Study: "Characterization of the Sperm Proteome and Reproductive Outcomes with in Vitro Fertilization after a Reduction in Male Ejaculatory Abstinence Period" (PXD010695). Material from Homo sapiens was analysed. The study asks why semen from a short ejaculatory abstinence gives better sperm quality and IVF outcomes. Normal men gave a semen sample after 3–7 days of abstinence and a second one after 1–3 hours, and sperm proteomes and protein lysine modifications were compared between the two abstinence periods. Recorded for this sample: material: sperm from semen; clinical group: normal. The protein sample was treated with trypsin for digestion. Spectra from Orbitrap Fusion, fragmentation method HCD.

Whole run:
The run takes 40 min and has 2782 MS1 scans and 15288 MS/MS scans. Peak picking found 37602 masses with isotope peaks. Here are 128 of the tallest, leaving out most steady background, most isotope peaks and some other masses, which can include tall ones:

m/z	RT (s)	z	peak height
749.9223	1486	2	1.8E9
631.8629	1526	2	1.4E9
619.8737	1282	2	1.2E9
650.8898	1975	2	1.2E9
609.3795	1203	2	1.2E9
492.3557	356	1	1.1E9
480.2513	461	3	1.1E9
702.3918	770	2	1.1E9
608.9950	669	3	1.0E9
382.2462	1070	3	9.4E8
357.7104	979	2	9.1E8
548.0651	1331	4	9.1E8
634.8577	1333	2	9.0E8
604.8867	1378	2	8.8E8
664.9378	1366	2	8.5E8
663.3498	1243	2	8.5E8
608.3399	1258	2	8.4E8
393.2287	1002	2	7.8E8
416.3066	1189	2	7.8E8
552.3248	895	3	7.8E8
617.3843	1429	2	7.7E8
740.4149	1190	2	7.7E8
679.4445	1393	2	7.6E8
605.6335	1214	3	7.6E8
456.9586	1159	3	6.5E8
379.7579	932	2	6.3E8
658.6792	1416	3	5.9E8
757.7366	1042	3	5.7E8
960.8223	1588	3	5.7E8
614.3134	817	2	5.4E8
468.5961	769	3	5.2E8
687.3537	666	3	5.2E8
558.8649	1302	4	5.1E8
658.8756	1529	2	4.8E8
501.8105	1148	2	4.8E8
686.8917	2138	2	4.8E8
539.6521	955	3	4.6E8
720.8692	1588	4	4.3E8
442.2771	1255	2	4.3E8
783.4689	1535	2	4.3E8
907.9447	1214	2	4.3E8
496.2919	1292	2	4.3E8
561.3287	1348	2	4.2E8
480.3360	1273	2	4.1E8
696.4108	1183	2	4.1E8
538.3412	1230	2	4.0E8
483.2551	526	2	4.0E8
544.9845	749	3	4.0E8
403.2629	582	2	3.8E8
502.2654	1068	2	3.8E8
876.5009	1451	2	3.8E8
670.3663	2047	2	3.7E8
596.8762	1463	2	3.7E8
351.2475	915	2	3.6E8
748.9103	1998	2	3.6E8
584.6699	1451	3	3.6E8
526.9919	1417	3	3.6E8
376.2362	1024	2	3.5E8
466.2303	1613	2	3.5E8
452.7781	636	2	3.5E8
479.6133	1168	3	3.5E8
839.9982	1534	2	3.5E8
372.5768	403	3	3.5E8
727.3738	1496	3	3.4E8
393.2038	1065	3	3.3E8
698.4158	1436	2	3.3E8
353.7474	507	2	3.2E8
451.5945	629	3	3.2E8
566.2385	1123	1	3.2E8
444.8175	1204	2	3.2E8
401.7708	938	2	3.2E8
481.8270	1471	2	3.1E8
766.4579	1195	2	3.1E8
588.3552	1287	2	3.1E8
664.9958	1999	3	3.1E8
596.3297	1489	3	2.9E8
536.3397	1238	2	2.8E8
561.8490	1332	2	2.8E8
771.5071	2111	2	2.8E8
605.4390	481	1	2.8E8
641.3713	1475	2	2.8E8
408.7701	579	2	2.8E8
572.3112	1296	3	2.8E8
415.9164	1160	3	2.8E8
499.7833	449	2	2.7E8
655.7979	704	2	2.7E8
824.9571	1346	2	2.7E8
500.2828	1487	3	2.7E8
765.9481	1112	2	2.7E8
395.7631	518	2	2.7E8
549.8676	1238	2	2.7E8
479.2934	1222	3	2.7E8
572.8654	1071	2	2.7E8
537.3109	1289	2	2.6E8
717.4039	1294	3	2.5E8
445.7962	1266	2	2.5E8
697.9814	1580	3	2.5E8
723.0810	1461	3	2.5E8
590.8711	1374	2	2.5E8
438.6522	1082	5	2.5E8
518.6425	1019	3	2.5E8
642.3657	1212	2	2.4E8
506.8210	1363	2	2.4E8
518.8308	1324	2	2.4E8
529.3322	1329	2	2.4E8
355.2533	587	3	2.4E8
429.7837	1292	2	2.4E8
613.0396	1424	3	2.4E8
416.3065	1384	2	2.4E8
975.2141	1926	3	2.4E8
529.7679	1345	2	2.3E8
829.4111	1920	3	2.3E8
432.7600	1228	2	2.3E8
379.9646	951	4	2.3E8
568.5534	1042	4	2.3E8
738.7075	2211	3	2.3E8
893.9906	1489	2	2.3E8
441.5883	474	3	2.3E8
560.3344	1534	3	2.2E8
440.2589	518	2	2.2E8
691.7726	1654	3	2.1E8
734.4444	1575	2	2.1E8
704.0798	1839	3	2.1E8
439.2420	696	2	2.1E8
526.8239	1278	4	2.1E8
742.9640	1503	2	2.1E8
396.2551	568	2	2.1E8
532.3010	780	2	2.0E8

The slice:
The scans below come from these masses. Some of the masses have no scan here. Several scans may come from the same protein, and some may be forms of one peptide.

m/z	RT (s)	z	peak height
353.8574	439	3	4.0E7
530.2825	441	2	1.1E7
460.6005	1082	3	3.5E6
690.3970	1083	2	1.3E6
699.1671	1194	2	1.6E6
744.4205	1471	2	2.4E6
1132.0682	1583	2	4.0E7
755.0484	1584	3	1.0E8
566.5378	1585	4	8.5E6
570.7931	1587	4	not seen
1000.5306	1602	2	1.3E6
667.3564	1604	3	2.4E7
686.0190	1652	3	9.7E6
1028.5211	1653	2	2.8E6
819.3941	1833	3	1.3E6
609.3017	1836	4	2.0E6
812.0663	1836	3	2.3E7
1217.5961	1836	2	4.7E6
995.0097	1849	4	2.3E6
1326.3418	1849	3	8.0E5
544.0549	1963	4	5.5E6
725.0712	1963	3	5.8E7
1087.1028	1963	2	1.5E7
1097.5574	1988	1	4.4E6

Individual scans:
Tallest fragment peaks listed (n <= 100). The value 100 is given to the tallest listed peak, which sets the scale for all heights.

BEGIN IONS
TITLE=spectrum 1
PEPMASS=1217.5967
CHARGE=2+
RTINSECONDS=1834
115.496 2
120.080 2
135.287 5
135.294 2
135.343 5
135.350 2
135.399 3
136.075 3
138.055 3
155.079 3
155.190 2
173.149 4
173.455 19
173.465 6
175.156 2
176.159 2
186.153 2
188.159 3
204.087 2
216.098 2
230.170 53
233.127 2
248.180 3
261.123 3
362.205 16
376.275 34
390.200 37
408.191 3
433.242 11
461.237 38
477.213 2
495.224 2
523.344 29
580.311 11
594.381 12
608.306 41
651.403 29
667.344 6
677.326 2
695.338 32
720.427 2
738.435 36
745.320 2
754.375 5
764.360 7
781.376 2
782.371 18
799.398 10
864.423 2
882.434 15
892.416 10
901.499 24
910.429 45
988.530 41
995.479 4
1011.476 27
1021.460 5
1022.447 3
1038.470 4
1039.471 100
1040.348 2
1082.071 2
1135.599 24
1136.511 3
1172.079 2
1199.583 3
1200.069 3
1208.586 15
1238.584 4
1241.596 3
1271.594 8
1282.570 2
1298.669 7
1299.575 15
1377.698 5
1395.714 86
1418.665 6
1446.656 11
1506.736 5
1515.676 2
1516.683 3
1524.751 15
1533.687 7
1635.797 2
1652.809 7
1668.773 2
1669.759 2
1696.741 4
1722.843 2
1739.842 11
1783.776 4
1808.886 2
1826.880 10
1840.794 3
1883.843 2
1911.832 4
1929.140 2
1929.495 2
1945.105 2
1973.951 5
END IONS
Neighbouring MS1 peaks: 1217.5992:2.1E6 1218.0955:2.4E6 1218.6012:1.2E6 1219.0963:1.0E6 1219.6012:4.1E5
Peptide call: [TMT6plex]-C[Carbamidomethyl]AFSSQEPYFSYSGAFK[TMT6plex]
Probability correct: 0.99
Fragment ions:
376.275	y(1)
523.344	y(2)
594.381	y(3)
651.403	y(4)
738.435	y(5)
901.499	y(6)
988.530	y(7)
1135.599	y(8)
1298.669	y(9)
1395.714	y(10)
1524.751	y(11)
1652.809	y(12)
1739.842	y(13)
1826.880	y(14)
1973.951	y(15)
390.200	b(1)
461.237	b(2)
608.306	b(3)
695.338	b(4)
782.371	b(5)
910.429	b(6)
1039.471	b(7)
1299.575	b(9)
1446.656	b(10)
1533.687	b(11)
1696.741	b(12)
1783.776	b(13)
1840.794	b(14)
1911.832	b(15)
720.427	y(5)-H2O
1377.698	y(10)-H2O
1506.736	y(11)-H2O
754.375	y(11)-NH3++
1635.797	y(12)-NH3
677.326	b(4)-H2O
764.360	b(5)-H2O
892.416	b(6)-H2O
1021.460	b(7)-H2O
1022.447	b(7)-NH3
1282.570	b(9)-NH3
1515.676	b(11)-H2O
362.205	a(1)
433.242	a(2)
580.311	a(3)
667.344	a(4)
882.434	a(6)
1011.476	a(7)
1271.594	a(9)
1418.665	a(10)
1883.843	a(15)
1208.586	precursor-H2O++
216.098	internal SQ
233.127	internal PY-CO
261.123	internal PY
408.191	internal PYF
495.224	internal PYFS
745.320	internal PYFSYS
120.080	F immonium
136.075	Y immonium
230.170	tag ion
1516.683	b(11)-H2O isotope

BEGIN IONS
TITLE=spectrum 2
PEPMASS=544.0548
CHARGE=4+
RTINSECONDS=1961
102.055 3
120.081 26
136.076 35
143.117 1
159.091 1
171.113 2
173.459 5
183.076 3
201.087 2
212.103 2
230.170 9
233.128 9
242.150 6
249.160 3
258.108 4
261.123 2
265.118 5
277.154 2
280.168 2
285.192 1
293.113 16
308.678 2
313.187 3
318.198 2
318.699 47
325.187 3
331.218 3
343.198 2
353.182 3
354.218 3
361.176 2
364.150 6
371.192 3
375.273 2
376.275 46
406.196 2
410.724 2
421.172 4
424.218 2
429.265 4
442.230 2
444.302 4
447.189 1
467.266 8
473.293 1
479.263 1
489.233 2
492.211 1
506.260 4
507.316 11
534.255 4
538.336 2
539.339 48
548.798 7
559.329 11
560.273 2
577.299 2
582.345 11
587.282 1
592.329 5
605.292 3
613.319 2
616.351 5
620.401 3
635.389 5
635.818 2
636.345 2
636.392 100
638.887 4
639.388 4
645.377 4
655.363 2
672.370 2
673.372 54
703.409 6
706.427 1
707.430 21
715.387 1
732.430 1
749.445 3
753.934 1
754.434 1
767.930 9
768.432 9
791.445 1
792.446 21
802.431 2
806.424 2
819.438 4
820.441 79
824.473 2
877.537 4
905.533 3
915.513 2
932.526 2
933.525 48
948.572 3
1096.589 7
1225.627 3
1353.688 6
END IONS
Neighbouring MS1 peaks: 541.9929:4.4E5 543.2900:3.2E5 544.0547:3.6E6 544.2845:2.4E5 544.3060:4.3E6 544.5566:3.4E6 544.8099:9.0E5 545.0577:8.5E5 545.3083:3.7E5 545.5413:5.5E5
Peptide call: [TMT6plex]-TLDGGFIYEAGLAPYK[TMT6plex]
Probability correct: 0.99
Fragment ions:
376.275	y(1)
539.339	y(2)
636.392	y(3)
318.699	y(3)++
707.430	y(4)
354.218	y(4)++
877.537	y(6)
948.572	y(7)
331.218	b(1)
444.302	b(2)
559.329	b(3)
616.351	b(4)
673.372	b(5)
820.441	b(6)
933.525	b(7)
1096.589	b(8)
1225.627	b(9)
1353.688	b(11)
655.363	b(5)-H2O
802.431	b(6)-H2O
915.513	b(7)-H2O
645.377	a(5)
792.446	a(6)
905.533	a(7)
143.117	internal GL-CO
171.113	internal GL
183.076	internal EA-H2O
201.087	internal EA
233.128	internal PY-CO
242.150	internal AGL
249.160	internal IY-CO
258.108	internal EAG
261.123	internal PY
265.118	internal YE-CO
277.154	internal IY
293.113	internal YE
313.187	internal AGLA
364.150	internal YEA
371.192	internal EAGL
406.196	internal IYE
421.172	internal YEAG
102.055	E immonium
120.081	F immonium
136.076	Y immonium
230.170	tag ion

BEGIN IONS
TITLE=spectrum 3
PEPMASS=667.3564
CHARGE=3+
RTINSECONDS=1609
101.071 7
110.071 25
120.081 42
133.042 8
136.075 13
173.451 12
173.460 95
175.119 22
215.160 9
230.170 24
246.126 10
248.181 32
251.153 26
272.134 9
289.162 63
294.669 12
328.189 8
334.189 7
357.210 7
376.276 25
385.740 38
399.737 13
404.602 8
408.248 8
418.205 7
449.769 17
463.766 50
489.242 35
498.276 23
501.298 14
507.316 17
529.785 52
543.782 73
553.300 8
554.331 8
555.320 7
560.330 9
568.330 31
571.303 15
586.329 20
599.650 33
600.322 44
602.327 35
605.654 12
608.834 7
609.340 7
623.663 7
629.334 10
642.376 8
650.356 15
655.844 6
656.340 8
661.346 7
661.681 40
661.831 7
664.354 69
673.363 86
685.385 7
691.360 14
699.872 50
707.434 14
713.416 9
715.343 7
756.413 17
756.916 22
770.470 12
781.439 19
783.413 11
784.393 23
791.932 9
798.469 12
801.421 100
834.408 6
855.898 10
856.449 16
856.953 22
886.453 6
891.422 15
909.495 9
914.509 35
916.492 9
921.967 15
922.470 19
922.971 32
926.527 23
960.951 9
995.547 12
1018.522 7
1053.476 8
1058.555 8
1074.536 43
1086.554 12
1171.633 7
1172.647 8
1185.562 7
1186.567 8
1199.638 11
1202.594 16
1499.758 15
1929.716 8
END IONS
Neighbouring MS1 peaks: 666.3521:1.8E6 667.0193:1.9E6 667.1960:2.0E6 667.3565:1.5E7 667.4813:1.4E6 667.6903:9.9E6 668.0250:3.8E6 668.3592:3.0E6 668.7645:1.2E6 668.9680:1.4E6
Peptide call: [TMT6plex]-RDSPIQC[Carbamidomethyl]IQAIAENR
Probability correct: 0.99
Fragment ions:
175.119	y(1)
289.162	y(2)
418.205	y(3)
489.242	y(4)
602.327	y(5)
673.363	y(6)
801.421	y(7)
914.509	y(8)
1074.536	y(9)
1202.594	y(10)
1499.758	y(13)
501.298	b(2)
251.153	b(2)++
294.669	b(3)++
685.385	b(4)
798.469	b(5)
399.737	b(5)++
926.527	b(6)
463.766	b(6)++
1086.554	b(7)
543.782	b(7)++
1199.638	b(8)
600.322	b(8)++
664.354	b(9)++
699.872	b(10)++
756.413	b(11)++
791.932	b(12)++
856.449	b(13)++
272.134	y(2)-NH3
656.340	y(6)-NH3
783.413	y(7)-H2O
784.393	y(7)-NH3
1185.562	y(10)-NH3
571.303	b(3)-NH3
334.189	b(4)-H2O++
781.439	b(5)-NH3
909.495	b(6)-NH3
655.844	b(9)-NH3++
691.360	b(10)-NH3++
560.330	a(3)
770.470	a(5)
1058.555	a(7)
661.346	precursor-H2O+++
661.681	precursor-NH3+++
101.071	Q immonium
133.042	C(cam) immonium
230.170	tag ion
756.916	b(11)++ isotope
856.953	b(13)++ isotope
1186.567	y(10)-NH3 isotope

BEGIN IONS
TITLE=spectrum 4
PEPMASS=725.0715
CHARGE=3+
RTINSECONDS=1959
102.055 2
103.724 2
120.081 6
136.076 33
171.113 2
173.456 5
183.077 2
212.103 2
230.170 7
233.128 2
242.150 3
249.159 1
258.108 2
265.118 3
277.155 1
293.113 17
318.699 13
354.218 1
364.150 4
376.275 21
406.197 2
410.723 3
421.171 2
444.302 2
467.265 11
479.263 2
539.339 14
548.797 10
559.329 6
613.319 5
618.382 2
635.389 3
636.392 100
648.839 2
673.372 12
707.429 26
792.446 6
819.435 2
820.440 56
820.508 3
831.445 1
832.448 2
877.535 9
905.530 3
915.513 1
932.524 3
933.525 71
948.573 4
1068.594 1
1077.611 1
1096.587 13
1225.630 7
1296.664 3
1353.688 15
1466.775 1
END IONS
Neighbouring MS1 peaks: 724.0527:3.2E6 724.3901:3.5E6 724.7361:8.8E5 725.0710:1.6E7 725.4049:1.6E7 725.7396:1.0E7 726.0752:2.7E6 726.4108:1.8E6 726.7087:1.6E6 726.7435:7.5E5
The same neutral mass as scan 2, in a different charge state and at about the same time. Recurring here: that scan's y(1), y(2), y(3), y(3)++, y(4), y(4)++, y(6) and y(7).
Peptide call: [TMT6plex]-TLDGGFIYEAGLAPYK[TMT6plex]
Probability correct: 0.99
Fragment ions:
376.275	y(1)
539.339	y(2)
636.392	y(3)
318.699	y(3)++
707.429	y(4)
354.218	y(4)++
820.508	y(5)
877.535	y(6)
948.573	y(7)
1077.611	y(8)
444.302	b(2)
559.329	b(3)
673.372	b(5)
820.440	b(6)
933.525	b(7)
1096.587	b(8)
1225.630	b(9)
1296.664	b(10)
1353.688	b(11)
1466.775	b(12)
618.382	y(3)-H2O
915.513	b(7)-H2O
792.446	a(6)
905.530	a(7)
1068.594	a(8)
171.113	internal GL
242.150	internal AGL
249.159	internal IY-CO
258.108	internal EAG
265.118	internal YE-CO
277.155	internal IY
293.113	internal YE
364.150	internal YEA
406.197	internal IYE
421.171	internal YEAG
102.055	E immonium
120.081	F immonium
136.076	Y immonium
230.170	tag ion

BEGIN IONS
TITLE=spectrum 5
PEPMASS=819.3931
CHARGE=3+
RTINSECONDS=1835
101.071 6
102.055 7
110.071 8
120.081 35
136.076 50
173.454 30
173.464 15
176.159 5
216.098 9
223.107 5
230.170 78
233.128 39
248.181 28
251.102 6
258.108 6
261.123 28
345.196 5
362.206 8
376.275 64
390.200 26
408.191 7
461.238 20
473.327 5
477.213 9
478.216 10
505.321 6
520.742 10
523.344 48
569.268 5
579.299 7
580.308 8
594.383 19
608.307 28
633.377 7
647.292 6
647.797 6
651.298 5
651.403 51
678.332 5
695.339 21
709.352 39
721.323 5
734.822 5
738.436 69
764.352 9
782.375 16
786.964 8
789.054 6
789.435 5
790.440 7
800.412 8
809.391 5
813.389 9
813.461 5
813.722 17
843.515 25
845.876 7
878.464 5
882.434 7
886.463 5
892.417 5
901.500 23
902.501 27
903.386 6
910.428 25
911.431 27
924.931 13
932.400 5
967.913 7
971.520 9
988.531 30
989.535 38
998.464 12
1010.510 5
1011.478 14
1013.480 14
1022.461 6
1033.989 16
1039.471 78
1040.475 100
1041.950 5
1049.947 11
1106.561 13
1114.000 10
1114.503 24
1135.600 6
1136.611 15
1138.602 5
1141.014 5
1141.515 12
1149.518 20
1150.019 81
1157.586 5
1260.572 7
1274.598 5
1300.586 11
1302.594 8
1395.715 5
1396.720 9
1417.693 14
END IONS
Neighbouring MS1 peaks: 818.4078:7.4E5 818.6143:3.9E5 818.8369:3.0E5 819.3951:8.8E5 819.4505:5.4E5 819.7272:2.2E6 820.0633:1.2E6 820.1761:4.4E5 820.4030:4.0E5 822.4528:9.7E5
Peptide call: unknown

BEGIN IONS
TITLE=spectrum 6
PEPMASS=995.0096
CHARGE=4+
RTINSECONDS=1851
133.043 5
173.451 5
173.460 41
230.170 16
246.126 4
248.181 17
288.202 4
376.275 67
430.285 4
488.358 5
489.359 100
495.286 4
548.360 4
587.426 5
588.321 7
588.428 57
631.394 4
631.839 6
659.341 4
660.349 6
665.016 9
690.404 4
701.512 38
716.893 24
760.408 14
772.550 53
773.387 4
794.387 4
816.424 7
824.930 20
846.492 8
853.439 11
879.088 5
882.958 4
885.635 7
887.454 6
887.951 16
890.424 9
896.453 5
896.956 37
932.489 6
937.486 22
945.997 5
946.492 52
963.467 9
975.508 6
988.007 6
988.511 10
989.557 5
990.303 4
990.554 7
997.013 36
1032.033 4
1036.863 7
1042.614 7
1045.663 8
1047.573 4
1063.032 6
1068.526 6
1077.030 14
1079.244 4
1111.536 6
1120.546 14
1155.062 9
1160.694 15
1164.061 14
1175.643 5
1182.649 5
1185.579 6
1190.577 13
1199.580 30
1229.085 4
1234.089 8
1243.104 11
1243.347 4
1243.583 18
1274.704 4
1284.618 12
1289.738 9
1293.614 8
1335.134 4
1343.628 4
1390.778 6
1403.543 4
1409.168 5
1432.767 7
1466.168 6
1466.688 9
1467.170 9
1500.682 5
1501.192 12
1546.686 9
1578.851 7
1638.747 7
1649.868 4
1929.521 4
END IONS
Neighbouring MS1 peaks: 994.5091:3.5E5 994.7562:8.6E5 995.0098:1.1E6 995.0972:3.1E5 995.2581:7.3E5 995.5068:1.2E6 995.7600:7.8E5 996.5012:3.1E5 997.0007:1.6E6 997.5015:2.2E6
Peptide call: [TMT6plex]-K[TMT6plex]C[Carbamidomethyl]NQWSGLSEGSVTC[Carbamidomethyl]SSASTTEDC[Carbamidomethyl]IALVLK[TMT6plex] as its M+1 isotope
Probability correct: 0.99
Fragment ions:
376.275	y(1)
489.359	y(2)
588.428	y(3)
701.512	y(4)
772.550	y(5)
885.635	y(6)
1045.663	y(7)
1160.694	y(8)
1289.738	y(9)
1390.778	y(10)
1578.851	y(12)
587.426	b(1)
989.557	b(4)
495.286	b(4)++
1175.643	b(5)
588.321	b(5)++
631.839	b(6)++
660.349	b(7)++
1432.767	b(8)
716.893	b(8)++
760.408	b(9)++
824.930	b(10)++
853.439	b(11)++
896.956	b(12)++
946.492	b(13)++
997.013	b(14)++
1077.030	b(15)++
1120.546	b(16)++
1164.061	b(17)++
1199.580	b(18)++
1243.104	b(19)++
1293.614	b(20)++
1466.168	b(23)++
887.951	b(12)-H2O++
937.486	b(13)-H2O++
988.007	b(14)-H2O++
1111.536	b(16)-H2O++
1155.062	b(17)-H2O++
1190.577	b(18)-H2O++
1234.089	b(19)-H2O++
1284.618	b(20)-H2O++
1335.134	b(21)-H2O++
133.043	C(cam) immonium
230.170	tag ion
988.511	b(14)-H2O++ isotope
990.554	b(4) isotope

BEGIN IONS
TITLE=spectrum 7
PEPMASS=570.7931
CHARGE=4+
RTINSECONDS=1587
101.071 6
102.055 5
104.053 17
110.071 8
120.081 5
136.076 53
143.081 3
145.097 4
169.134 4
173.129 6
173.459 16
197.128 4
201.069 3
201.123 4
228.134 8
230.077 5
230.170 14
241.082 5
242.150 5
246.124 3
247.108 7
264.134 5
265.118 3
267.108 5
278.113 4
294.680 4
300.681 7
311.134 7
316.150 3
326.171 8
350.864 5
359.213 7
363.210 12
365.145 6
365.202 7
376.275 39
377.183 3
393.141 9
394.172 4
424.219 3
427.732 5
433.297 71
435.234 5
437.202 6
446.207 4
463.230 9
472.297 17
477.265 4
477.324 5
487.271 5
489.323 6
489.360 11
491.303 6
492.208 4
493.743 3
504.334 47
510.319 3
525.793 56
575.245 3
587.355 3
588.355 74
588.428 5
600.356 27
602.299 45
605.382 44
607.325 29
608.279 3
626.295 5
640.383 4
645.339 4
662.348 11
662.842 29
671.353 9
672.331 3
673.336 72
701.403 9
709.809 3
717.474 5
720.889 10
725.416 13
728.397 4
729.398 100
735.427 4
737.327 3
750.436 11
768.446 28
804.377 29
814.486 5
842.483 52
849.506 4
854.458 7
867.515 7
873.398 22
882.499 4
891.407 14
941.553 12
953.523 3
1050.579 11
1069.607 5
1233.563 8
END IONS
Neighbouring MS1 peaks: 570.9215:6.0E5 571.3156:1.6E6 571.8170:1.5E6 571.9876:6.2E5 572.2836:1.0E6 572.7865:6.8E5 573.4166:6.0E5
Peptide call: [TMT6plex]-GEADAM[Oxidation]SLDGGYVYTAGK[TMT6plex] as its M+1 isotope
Probability correct: 0.90
Fragment ions:
376.275	y(1)
433.297	y(2)
504.334	y(3)
605.382	y(4)
768.446	y(5)
867.515	y(6)
487.271	b(3)
602.299	b(4)
673.336	b(5)
588.355	y(4)-NH3
294.680	y(4)-NH3++
750.436	y(5)-H2O
849.506	y(6)-H2O
645.339	a(5)
230.077	internal DGG
278.113	internal GGY
316.150	internal SLD
377.183	internal GGYV
393.141	internal DGGY
102.055	E immonium
104.053	M immonium
136.076	Y immonium
230.170	tag ion

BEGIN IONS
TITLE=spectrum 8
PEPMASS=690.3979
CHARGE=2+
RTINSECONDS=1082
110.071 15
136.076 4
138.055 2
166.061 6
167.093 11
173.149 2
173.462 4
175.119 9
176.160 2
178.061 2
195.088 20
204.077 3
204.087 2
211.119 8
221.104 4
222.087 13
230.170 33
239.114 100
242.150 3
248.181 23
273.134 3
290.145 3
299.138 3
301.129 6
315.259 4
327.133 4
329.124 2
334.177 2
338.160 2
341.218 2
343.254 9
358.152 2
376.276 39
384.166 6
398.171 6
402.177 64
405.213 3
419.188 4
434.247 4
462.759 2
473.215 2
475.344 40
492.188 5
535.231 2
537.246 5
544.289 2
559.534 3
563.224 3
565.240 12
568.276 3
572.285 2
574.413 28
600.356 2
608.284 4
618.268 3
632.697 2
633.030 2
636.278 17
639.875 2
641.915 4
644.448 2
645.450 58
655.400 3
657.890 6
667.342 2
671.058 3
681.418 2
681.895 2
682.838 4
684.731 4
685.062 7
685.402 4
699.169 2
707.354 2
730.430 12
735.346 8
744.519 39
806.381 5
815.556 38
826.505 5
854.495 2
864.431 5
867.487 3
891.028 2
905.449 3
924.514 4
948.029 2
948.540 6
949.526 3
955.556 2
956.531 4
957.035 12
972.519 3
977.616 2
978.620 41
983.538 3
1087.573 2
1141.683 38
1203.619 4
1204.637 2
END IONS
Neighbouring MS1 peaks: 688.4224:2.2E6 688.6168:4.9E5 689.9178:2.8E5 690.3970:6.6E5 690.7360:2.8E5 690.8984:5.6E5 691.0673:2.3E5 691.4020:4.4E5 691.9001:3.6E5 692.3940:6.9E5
Peptide call: THYYAVAVVK[TMT6plex]
Probability correct: 0.99
Fragment ions:
376.276	y(1)
475.344	y(2)
574.413	y(3)
645.450	y(4)
744.519	y(5)
815.556	y(6)
978.620	y(7)
1141.683	y(8)
639.875	y(9)++
239.114	b(2)
402.177	b(3)
565.240	b(4)
636.278	b(5)
735.346	b(6)
806.381	b(7)
905.449	b(8)
221.104	b(2)-H2O
384.166	b(3)-H2O
618.268	b(5)-H2O
211.119	a(2)
537.246	a(4)
608.284	a(5)
707.354	a(6)
242.150	internal AVA
273.134	internal HY-CO
299.138	internal YY-CO
301.129	internal HY
327.133	internal YY
334.177	internal YAV
341.218	internal AVAV
398.171	internal YYA
405.213	internal YAVA
535.231	internal HYYA
110.071	H immonium
136.076	Y immonium
230.170	tag ion

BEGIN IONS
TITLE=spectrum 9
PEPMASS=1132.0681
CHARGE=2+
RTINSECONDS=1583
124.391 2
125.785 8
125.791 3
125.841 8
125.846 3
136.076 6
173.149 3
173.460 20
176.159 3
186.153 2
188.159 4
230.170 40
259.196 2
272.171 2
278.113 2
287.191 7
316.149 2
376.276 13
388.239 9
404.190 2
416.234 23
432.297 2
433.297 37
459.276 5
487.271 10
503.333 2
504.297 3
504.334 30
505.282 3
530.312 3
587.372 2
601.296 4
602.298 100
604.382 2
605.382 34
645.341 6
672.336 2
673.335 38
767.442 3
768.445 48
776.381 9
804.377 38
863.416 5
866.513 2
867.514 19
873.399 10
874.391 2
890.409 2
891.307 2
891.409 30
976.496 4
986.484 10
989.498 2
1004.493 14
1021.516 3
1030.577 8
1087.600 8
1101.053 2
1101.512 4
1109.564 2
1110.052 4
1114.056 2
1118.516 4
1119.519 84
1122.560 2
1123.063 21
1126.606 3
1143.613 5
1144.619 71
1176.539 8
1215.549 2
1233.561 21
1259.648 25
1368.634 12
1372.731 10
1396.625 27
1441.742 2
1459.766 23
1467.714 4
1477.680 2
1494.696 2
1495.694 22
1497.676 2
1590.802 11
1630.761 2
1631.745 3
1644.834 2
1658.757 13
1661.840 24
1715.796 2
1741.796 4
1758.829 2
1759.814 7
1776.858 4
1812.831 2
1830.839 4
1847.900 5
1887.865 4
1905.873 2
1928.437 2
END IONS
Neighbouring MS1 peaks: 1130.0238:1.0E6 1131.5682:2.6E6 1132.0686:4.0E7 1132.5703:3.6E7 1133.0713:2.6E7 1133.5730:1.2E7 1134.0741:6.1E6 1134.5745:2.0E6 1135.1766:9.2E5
Peptide call: [TMT6plex]-GEADAMSLDGGYVYTAGK[TMT6plex]
Probability correct: 0.99
Fragment ions:
376.276	y(1)
433.297	y(2)
504.334	y(3)
605.382	y(4)
768.445	y(5)
867.514	y(6)
1030.577	y(7)
1087.600	y(8)
1144.619	y(9)
1259.648	y(10)
1372.731	y(11)
1459.766	y(12)
1590.802	y(13)
1661.840	y(14)
1776.858	y(15)
1847.900	y(16)
287.191	b(1)
416.234	b(2)
487.271	b(3)
602.298	b(4)
673.335	b(5)
804.377	b(6)
891.409	b(7)
1004.493	b(8)
1119.519	b(9)
1176.539	b(10)
1233.561	b(11)
1396.625	b(12)
1495.694	b(13)
1658.757	b(14)
1759.814	b(15)
1830.839	b(16)
1887.865	b(17)
587.372	y(4)-H2O
1126.606	y(9)-H2O
1441.742	y(12)-H2O
873.399	b(7)-H2O
986.484	b(8)-H2O
1101.512	b(9)-H2O
1215.549	b(11)-H2O
1477.680	b(13)-H2O
1741.796	b(15)-H2O
1812.831	b(16)-H2O
259.196	a(1)
388.239	a(2)
459.276	a(3)
645.341	a(5)
776.381	a(6)
863.416	a(7)
976.496	a(8)
1368.634	a(12)
1630.761	a(14)
1123.063	precursor-H2O++
278.113	internal GGY
316.149	internal SLD
136.076	Y immonium
230.170	tag ion

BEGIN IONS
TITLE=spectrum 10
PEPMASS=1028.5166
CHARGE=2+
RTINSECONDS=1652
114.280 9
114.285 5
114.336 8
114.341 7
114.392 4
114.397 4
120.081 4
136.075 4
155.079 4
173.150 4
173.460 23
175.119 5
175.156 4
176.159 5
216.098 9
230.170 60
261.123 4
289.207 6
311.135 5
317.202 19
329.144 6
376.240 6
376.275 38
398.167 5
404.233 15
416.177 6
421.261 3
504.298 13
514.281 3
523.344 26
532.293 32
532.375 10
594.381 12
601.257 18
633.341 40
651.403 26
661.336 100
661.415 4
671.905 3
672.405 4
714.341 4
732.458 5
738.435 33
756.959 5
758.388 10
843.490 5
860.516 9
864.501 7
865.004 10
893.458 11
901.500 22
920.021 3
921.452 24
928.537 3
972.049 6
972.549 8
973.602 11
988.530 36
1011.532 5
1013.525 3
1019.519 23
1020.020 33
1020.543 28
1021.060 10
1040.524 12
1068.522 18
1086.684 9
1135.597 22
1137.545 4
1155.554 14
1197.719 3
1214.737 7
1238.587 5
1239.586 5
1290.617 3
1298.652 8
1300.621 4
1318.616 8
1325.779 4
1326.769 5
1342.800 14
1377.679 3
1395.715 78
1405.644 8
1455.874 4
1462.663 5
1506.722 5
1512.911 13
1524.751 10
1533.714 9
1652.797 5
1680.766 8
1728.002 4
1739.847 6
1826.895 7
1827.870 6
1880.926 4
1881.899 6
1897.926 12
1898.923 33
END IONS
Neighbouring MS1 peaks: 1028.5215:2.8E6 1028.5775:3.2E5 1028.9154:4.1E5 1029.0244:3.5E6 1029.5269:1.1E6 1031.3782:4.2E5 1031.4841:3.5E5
Against scan 1, the neutral mass is about 378.16 Da lighter. The peaks in common include scan 1's y(5), y(6), y(7), y(8), y(9), y(10), y(11) and y(13). Moved by the same mass: scan 1's b(13) to 1405.644 (b(10) here), b(14) to 1462.663 (b(11) here).
Peptide call: [TMT6plex]-SSQEPYFSYSGAFK[TMT6plex]
Probability correct: 0.90
Fragment ions:
376.275	y(1)
523.344	y(2)
594.381	y(3)
651.403	y(4)
738.435	y(5)
901.500	y(6)
988.530	y(7)
1135.597	y(8)
1298.652	y(9)
1395.715	y(10)
1524.751	y(11)
1739.847	y(13)
317.202	b(1)
404.233	b(2)
532.293	b(3)
661.336	b(4)
758.388	b(5)
921.452	b(6)
1068.522	b(7)
1155.554	b(8)
1318.616	b(9)
1405.644	b(10)
1462.663	b(11)
1533.714	b(12)
1680.766	b(13)
514.281	b(3)-H2O
1137.545	b(8)-H2O
289.207	a(1)
376.240	a(2)
504.298	a(3)
633.341	a(4)
893.458	a(6)
1040.524	a(7)
1290.617	a(9)
1019.519	precursor-H2O++
1020.020	precursor-NH3++
216.098	internal SQ
261.123	internal PY
120.081	F immonium
136.075	Y immonium
230.170	tag ion

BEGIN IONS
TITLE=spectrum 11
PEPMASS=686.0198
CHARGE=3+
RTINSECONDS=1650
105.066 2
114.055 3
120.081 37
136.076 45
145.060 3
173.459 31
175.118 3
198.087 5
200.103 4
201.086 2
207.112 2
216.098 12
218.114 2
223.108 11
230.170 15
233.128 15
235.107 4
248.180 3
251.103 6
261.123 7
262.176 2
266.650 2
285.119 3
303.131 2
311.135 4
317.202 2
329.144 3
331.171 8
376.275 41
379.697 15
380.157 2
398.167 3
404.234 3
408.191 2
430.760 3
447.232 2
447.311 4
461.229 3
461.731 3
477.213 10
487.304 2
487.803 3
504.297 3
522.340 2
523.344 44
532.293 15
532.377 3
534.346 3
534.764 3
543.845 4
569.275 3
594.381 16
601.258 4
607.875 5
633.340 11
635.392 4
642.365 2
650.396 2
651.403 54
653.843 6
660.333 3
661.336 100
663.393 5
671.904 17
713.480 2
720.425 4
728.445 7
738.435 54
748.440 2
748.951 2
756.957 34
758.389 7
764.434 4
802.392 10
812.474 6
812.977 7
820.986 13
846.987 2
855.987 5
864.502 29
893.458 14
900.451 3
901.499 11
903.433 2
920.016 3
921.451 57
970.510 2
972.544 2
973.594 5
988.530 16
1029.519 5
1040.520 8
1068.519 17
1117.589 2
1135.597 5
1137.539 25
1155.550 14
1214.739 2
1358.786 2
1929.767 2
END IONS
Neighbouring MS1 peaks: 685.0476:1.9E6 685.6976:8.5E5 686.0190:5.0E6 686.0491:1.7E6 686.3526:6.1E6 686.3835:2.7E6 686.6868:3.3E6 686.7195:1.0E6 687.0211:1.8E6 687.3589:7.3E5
The same neutral mass as scan 10, in a different charge state and at about the same time. Recurring here: scan 10's y(1), y(2), y(3), y(4), y(5), y(6), y(7) and y(8).
Peptide call: [TMT6plex]-SSQEPYFSYSGAFK[TMT6plex]
Probability correct: 0.99
Fragment ions:
376.275	y(1)
523.344	y(2)
262.176	y(2)++
594.381	y(3)
651.403	y(4)
738.435	y(5)
901.499	y(6)
988.530	y(7)
1135.597	y(8)
317.202	b(1)
404.234	b(2)
532.293	b(3)
661.336	b(4)
758.389	b(5)
921.451	b(6)
1068.519	b(7)
1155.550	b(8)
720.425	y(5)-H2O
1117.589	y(8)-H2O
903.433	b(6)-H2O
1137.539	b(8)-H2O
504.297	a(3)
633.340	a(4)
893.458	a(6)
1040.520	a(7)
145.060	internal SG
198.087	internal SQ-H2O
207.112	internal FS-CO
216.098	internal SQ
223.108	internal SY-CO
233.128	internal PY-CO
235.107	internal FS
251.103	internal SY
261.123	internal PY
408.191	internal PYF
120.081	F immonium
136.076	Y immonium
230.170	tag ion

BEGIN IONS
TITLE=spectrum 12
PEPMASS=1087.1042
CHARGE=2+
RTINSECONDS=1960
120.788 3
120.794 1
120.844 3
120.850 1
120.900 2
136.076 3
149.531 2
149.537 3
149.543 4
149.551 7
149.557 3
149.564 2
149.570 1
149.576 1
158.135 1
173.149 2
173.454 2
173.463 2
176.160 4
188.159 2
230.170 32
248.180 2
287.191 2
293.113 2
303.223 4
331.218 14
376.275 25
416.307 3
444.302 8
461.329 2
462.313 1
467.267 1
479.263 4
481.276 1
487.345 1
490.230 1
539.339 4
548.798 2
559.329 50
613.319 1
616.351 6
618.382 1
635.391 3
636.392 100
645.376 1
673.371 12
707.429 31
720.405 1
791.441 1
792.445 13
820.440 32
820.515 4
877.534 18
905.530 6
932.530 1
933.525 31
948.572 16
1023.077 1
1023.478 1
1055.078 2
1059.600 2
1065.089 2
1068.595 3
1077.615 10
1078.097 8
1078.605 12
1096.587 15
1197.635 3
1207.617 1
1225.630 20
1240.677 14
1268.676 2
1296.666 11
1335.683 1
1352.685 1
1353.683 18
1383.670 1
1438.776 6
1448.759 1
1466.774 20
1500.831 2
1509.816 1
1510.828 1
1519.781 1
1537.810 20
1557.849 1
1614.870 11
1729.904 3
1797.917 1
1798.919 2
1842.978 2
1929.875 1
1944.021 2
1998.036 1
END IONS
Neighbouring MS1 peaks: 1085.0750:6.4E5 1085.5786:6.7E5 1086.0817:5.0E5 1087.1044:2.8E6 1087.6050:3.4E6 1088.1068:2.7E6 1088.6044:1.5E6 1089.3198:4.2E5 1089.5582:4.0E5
The same neutral mass as scan 4, at another charge and at about the same time. Shared peaks include that scan's y(1), y(2), y(3), y(4), y(5), y(6), y(7) and y(8).
Peptide call: [TMT6plex]-TLDGGFIYEAGLAPYK[TMT6plex]
Probability correct: 0.99
Fragment ions:
376.275	y(1)
539.339	y(2)
636.392	y(3)
707.429	y(4)
820.515	y(5)
877.534	y(6)
948.572	y(7)
1077.615	y(8)
1240.677	y(9)
1500.831	y(11)
1557.849	y(12)
1614.870	y(13)
1729.904	y(14)
1842.978	y(15)
331.218	b(1)
444.302	b(2)
559.329	b(3)
616.351	b(4)
673.371	b(5)
820.440	b(6)
933.525	b(7)
1096.587	b(8)
1225.630	b(9)
1296.666	b(10)
1353.683	b(11)
1466.774	b(12)
1537.810	b(13)
1797.917	b(15)
618.382	y(3)-H2O
1059.600	y(8)-H2O
1207.617	b(9)-H2O
1335.683	b(11)-H2O
1448.759	b(12)-H2O
303.223	a(1)
416.307	a(2)
645.376	a(5)
792.445	a(6)
905.530	a(7)
1068.595	a(8)
1197.635	a(9)
1268.676	a(10)
1438.776	a(12)
1509.816	a(13)
1078.097	precursor-H2O++
293.113	internal YE
136.076	Y immonium
230.170	tag ion
1078.605	precursor-H2O++ isotope
1510.828	a(13) isotope
1798.919	b(15) isotope

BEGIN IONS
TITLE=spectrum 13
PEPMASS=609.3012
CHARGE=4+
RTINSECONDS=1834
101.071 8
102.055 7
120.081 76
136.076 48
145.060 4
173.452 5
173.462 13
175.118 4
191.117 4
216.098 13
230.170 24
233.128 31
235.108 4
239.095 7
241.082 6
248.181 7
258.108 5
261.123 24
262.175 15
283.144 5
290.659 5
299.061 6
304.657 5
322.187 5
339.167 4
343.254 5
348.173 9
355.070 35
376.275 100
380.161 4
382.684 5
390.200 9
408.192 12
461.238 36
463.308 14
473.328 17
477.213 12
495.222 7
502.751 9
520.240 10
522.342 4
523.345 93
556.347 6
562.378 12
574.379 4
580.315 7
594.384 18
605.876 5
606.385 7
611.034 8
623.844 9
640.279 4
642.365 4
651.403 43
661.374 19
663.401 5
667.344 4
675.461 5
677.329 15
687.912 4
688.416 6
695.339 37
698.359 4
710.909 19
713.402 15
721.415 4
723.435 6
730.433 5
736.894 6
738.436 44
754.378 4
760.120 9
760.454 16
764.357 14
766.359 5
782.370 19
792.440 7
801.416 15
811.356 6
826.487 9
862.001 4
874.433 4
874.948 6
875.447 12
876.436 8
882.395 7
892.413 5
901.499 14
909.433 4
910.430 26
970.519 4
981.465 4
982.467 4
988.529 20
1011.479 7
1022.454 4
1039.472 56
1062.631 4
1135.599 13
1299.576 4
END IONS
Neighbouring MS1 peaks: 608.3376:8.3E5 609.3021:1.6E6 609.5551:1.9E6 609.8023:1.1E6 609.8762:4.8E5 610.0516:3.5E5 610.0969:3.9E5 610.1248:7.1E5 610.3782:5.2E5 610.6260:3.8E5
Same neutral mass as scan 1, in a different charge state and at about the same time. The peaks in common include that scan's y(1), y(2), y(3), y(4), y(5), y(6), y(7) and y(8).
Peptide call: [TMT6plex]-C[Carbamidomethyl]AFSSQEPYFSYSGAFK[TMT6plex]
Probability correct: 0.99
Fragment ions:
376.275	y(1)
523.345	y(2)
262.175	y(2)++
594.384	y(3)
651.403	y(4)
738.436	y(5)
901.499	y(6)
988.529	y(7)
1135.599	y(8)
698.359	y(10)++
390.200	b(1)
461.238	b(2)
695.339	b(4)
782.370	b(5)
910.430	b(6)
1039.472	b(7)
721.415	y(5)-NH3
970.519	y(7)-H2O
677.329	b(4)-H2O
764.357	b(5)-H2O
892.413	b(6)-H2O
1022.454	b(7)-NH3
580.315	a(3)
667.344	a(4)
754.378	a(5)
1011.479	a(7)
145.060	internal SG
216.098	internal SQ
233.128	internal PY-CO
235.108	internal FS
258.108	internal QE
261.123	internal PY
408.192	internal PYF
495.222	internal PYFS
101.071	Q immonium
102.055	E immonium
120.081	F immonium
136.076	Y immonium
230.170	tag ion

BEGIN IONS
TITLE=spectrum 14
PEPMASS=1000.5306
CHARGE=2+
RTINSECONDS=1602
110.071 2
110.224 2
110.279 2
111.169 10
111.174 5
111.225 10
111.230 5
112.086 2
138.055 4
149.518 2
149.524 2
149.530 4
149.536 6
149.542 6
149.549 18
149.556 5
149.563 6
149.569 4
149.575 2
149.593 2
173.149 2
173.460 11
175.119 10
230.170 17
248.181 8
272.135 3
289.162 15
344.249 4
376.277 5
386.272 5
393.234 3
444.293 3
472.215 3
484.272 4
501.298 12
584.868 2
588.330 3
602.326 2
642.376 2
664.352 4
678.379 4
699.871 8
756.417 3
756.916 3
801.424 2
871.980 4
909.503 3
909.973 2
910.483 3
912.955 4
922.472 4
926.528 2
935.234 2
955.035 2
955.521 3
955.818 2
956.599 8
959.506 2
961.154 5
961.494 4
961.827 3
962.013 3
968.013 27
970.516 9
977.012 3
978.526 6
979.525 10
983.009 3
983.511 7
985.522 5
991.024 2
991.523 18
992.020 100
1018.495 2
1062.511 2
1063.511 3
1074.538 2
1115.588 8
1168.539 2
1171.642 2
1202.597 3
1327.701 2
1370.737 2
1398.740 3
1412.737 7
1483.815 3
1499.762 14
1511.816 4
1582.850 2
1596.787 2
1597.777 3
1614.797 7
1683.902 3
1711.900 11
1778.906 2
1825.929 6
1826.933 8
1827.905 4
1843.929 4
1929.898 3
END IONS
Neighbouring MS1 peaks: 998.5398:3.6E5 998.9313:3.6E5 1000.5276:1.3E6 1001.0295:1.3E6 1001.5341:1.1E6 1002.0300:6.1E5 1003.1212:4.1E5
The same neutral mass as scan 3, at another charge and at about the same time. Shared peaks include scan 3's b(11)++, y(1), y(2), y(5), y(7), y(9), y(10) and y(13).
Peptide call: [TMT6plex]-RDSPIQC[Carbamidomethyl]IQAIAENR
Probability correct: 0.99
Fragment ions:
175.119	y(1)
289.162	y(2)
602.326	y(5)
801.424	y(7)
1074.538	y(9)
1202.597	y(10)
1412.737	y(12)
1499.762	y(13)
1614.797	y(14)
386.272	b(1)
501.298	b(2)
588.330	b(3)
926.528	b(6)
1327.701	b(9)
664.352	b(9)++
1398.740	b(10)
699.871	b(10)++
1511.816	b(11)
756.417	b(11)++
1582.850	b(12)
1711.900	b(13)
1825.929	b(14)
272.135	y(2)-NH3
472.215	y(4)-NH3
1596.787	y(14)-H2O
1597.777	y(14)-NH3
484.272	b(2)-NH3
909.503	b(6)-NH3
1370.737	a(10)
1683.902	a(13)
991.523	precursor-H2O++
992.020	precursor-NH3++
112.086	R-NH3 immonium
230.170	tag ion
756.916	b(11)++ isotope
1826.933	b(14) isotope

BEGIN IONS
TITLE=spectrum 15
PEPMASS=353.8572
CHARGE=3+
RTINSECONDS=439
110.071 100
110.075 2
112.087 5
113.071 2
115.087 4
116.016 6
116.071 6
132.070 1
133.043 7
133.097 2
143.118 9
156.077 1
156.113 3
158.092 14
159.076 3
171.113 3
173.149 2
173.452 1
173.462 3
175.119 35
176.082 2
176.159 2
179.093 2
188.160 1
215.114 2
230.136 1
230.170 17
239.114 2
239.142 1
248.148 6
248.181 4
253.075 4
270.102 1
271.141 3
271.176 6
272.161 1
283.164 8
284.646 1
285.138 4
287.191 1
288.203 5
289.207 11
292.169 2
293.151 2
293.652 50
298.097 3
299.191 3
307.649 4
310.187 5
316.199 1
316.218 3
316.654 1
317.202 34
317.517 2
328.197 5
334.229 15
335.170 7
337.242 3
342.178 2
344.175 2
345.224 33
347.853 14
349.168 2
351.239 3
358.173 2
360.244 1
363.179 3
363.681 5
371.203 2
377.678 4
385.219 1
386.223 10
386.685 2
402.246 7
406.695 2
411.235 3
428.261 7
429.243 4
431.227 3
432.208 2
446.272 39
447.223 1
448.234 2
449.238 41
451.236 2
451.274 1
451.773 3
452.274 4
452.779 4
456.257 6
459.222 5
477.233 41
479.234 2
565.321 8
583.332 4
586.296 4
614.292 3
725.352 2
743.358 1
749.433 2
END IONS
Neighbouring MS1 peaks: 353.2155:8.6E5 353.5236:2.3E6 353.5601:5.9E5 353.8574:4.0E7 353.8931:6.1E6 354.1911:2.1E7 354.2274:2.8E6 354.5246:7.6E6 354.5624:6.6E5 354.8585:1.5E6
Peptide call: [TMT6plex]-SC[Carbamidomethyl]HTGLR
Probability correct: 0.99
Fragment ions:
175.119	y(1)
288.203	y(2)
345.224	y(3)
446.272	y(4)
583.332	y(5)
292.169	y(5)++
743.358	y(6)
317.202	b(1)
477.233	b(2)
614.292	b(3)
307.649	b(3)++
358.173	b(4)++
386.685	b(5)++
158.092	y(1)-NH3
271.176	y(2)-NH3
328.197	y(3)-NH3
428.261	y(4)-H2O
429.243	y(4)-NH3
565.321	y(5)-H2O
283.164	y(5)-H2O++
725.352	y(6)-H2O
363.179	y(6)-H2O++
459.222	b(2)-H2O
349.168	b(4)-H2O++
377.678	b(5)-H2O++
289.207	a(1)
449.238	a(2)
586.296	a(3)
347.853	precursor-H2O+++
143.118	internal GL-CO
159.076	internal TG
171.113	internal GL
239.114	internal HT
270.102	internal C[Carbamidomethyl]H-CO
272.161	internal TGL
298.097	internal C[Carbamidomethyl]H
110.071	H immonium
112.087	R-NH3 immonium
133.043	C(cam) immonium
230.170	tag ion

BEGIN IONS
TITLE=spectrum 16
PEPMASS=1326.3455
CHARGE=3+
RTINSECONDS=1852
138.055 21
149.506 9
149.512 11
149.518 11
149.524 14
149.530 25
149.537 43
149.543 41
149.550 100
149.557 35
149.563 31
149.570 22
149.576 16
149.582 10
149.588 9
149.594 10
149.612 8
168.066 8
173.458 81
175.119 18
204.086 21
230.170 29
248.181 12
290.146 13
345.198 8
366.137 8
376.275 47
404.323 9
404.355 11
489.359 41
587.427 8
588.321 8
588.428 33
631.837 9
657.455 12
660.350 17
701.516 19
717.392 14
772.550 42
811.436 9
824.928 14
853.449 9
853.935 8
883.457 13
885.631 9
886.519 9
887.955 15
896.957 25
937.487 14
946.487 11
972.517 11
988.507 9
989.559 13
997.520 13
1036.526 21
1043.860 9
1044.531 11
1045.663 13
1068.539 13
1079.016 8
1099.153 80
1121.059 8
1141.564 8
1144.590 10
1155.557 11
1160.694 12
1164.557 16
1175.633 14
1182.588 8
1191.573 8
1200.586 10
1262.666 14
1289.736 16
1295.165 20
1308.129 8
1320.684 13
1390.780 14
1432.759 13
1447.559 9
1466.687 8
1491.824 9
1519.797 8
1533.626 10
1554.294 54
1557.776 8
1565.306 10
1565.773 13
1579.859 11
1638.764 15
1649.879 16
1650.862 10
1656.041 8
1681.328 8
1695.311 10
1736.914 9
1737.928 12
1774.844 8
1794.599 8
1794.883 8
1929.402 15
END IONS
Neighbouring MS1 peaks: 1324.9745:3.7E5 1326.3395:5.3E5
Peptide call: [TMT6plex]-K[TMT6plex]C[Carbamidomethyl]NQWSGLSEGSVTC[Carbamidomethyl]SSASTTEDC[Carbamidomethyl]IALVLK[TMT6plex] as its M+1 isotope
Probability correct: 0.99
Fragment ions:
376.275	y(1)
489.359	y(2)
588.428	y(3)
701.516	y(4)
772.550	y(5)
885.631	y(6)
1045.663	y(7)
1160.694	y(8)
1289.736	y(9)
1390.780	y(10)
1491.824	y(11)
1649.879	y(13)
1736.914	y(14)
1695.311	y(29)++
587.427	b(1)
989.559	b(4)
1175.633	b(5)
588.321	b(5)++
1262.666	b(6)
631.837	b(6)++
660.350	b(7)++
1432.759	b(8)
1519.797	b(9)
824.928	b(10)++
853.449	b(11)++
896.957	b(12)++
946.487	b(13)++
887.955	b(12)-H2O++
937.487	b(13)-H2O++
988.507	b(14)-NH3++
1155.557	b(17)-NH3++
230.170	tag ion
1737.928	y(14) isotope

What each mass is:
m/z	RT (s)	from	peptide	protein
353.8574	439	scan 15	[TMT6plex]-SC[Carbamidomethyl]HTGLR	LTF
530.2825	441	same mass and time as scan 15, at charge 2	[TMT6plex]-SC[Carbamidomethyl]HTGLR	LTF
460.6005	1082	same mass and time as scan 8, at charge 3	THYYAVAVVK[TMT6plex]	LTF
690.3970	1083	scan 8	THYYAVAVVK[TMT6plex]	LTF
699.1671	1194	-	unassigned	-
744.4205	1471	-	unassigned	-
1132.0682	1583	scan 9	[TMT6plex]-GEADAMSLDGGYVYTAGK[TMT6plex]	LTF
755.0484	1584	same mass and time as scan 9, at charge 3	[TMT6plex]-GEADAMSLDGGYVYTAGK[TMT6plex]	LTF
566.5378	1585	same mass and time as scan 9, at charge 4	[TMT6plex]-GEADAMSLDGGYVYTAGK[TMT6plex]	LTF
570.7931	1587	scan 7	[TMT6plex]-GEADAM[Oxidation]SLDGGYVYTAGK[TMT6plex] as its M+1 isotope	LTF
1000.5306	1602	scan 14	[TMT6plex]-RDSPIQC[Carbamidomethyl]IQAIAENR	LTF
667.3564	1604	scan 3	[TMT6plex]-RDSPIQC[Carbamidomethyl]IQAIAENR	LTF
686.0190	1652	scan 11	[TMT6plex]-SSQEPYFSYSGAFK[TMT6plex]	LTF
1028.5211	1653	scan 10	[TMT6plex]-SSQEPYFSYSGAFK[TMT6plex]	LTF
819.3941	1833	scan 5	unassigned	-
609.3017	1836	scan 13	[TMT6plex]-C[Carbamidomethyl]AFSSQEPYFSYSGAFK[TMT6plex]	LTF
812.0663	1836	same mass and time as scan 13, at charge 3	[TMT6plex]-C[Carbamidomethyl]AFSSQEPYFSYSGAFK[TMT6plex]	LTF
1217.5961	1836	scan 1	[TMT6plex]-C[Carbamidomethyl]AFSSQEPYFSYSGAFK[TMT6plex]	LTF
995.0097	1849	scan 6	[TMT6plex]-K[TMT6plex]C[Carbamidomethyl]NQWSGLSEGSVTC[Carbamidomethyl]SSASTTEDC[Carbamidomethyl]IALVLK[TMT6plex] as its M+1 isotope	LTF
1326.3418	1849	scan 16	[TMT6plex]-K[TMT6plex]C[Carbamidomethyl]NQWSGLSEGSVTC[Carbamidomethyl]SSASTTEDC[Carbamidomethyl]IALVLK[TMT6plex] as its M+1 isotope	LTF
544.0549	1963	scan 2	[TMT6plex]-TLDGGFIYEAGLAPYK[TMT6plex]	LTF
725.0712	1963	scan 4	[TMT6plex]-TLDGGFIYEAGLAPYK[TMT6plex]	LTF
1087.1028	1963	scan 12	[TMT6plex]-TLDGGFIYEAGLAPYK[TMT6plex]	LTF
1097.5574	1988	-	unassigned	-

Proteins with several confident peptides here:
- Scans 1, 2, 3, 4, 6, 7, 8, 9, 10, 11, 12, 13, 14, 15 and 16: 8 peptides of Lactotransferrin (LTF, P02788). These scans cover residues 58-72, 77-92, 109-118, 133-139, 200-216 and 376-423 of its 710 residues.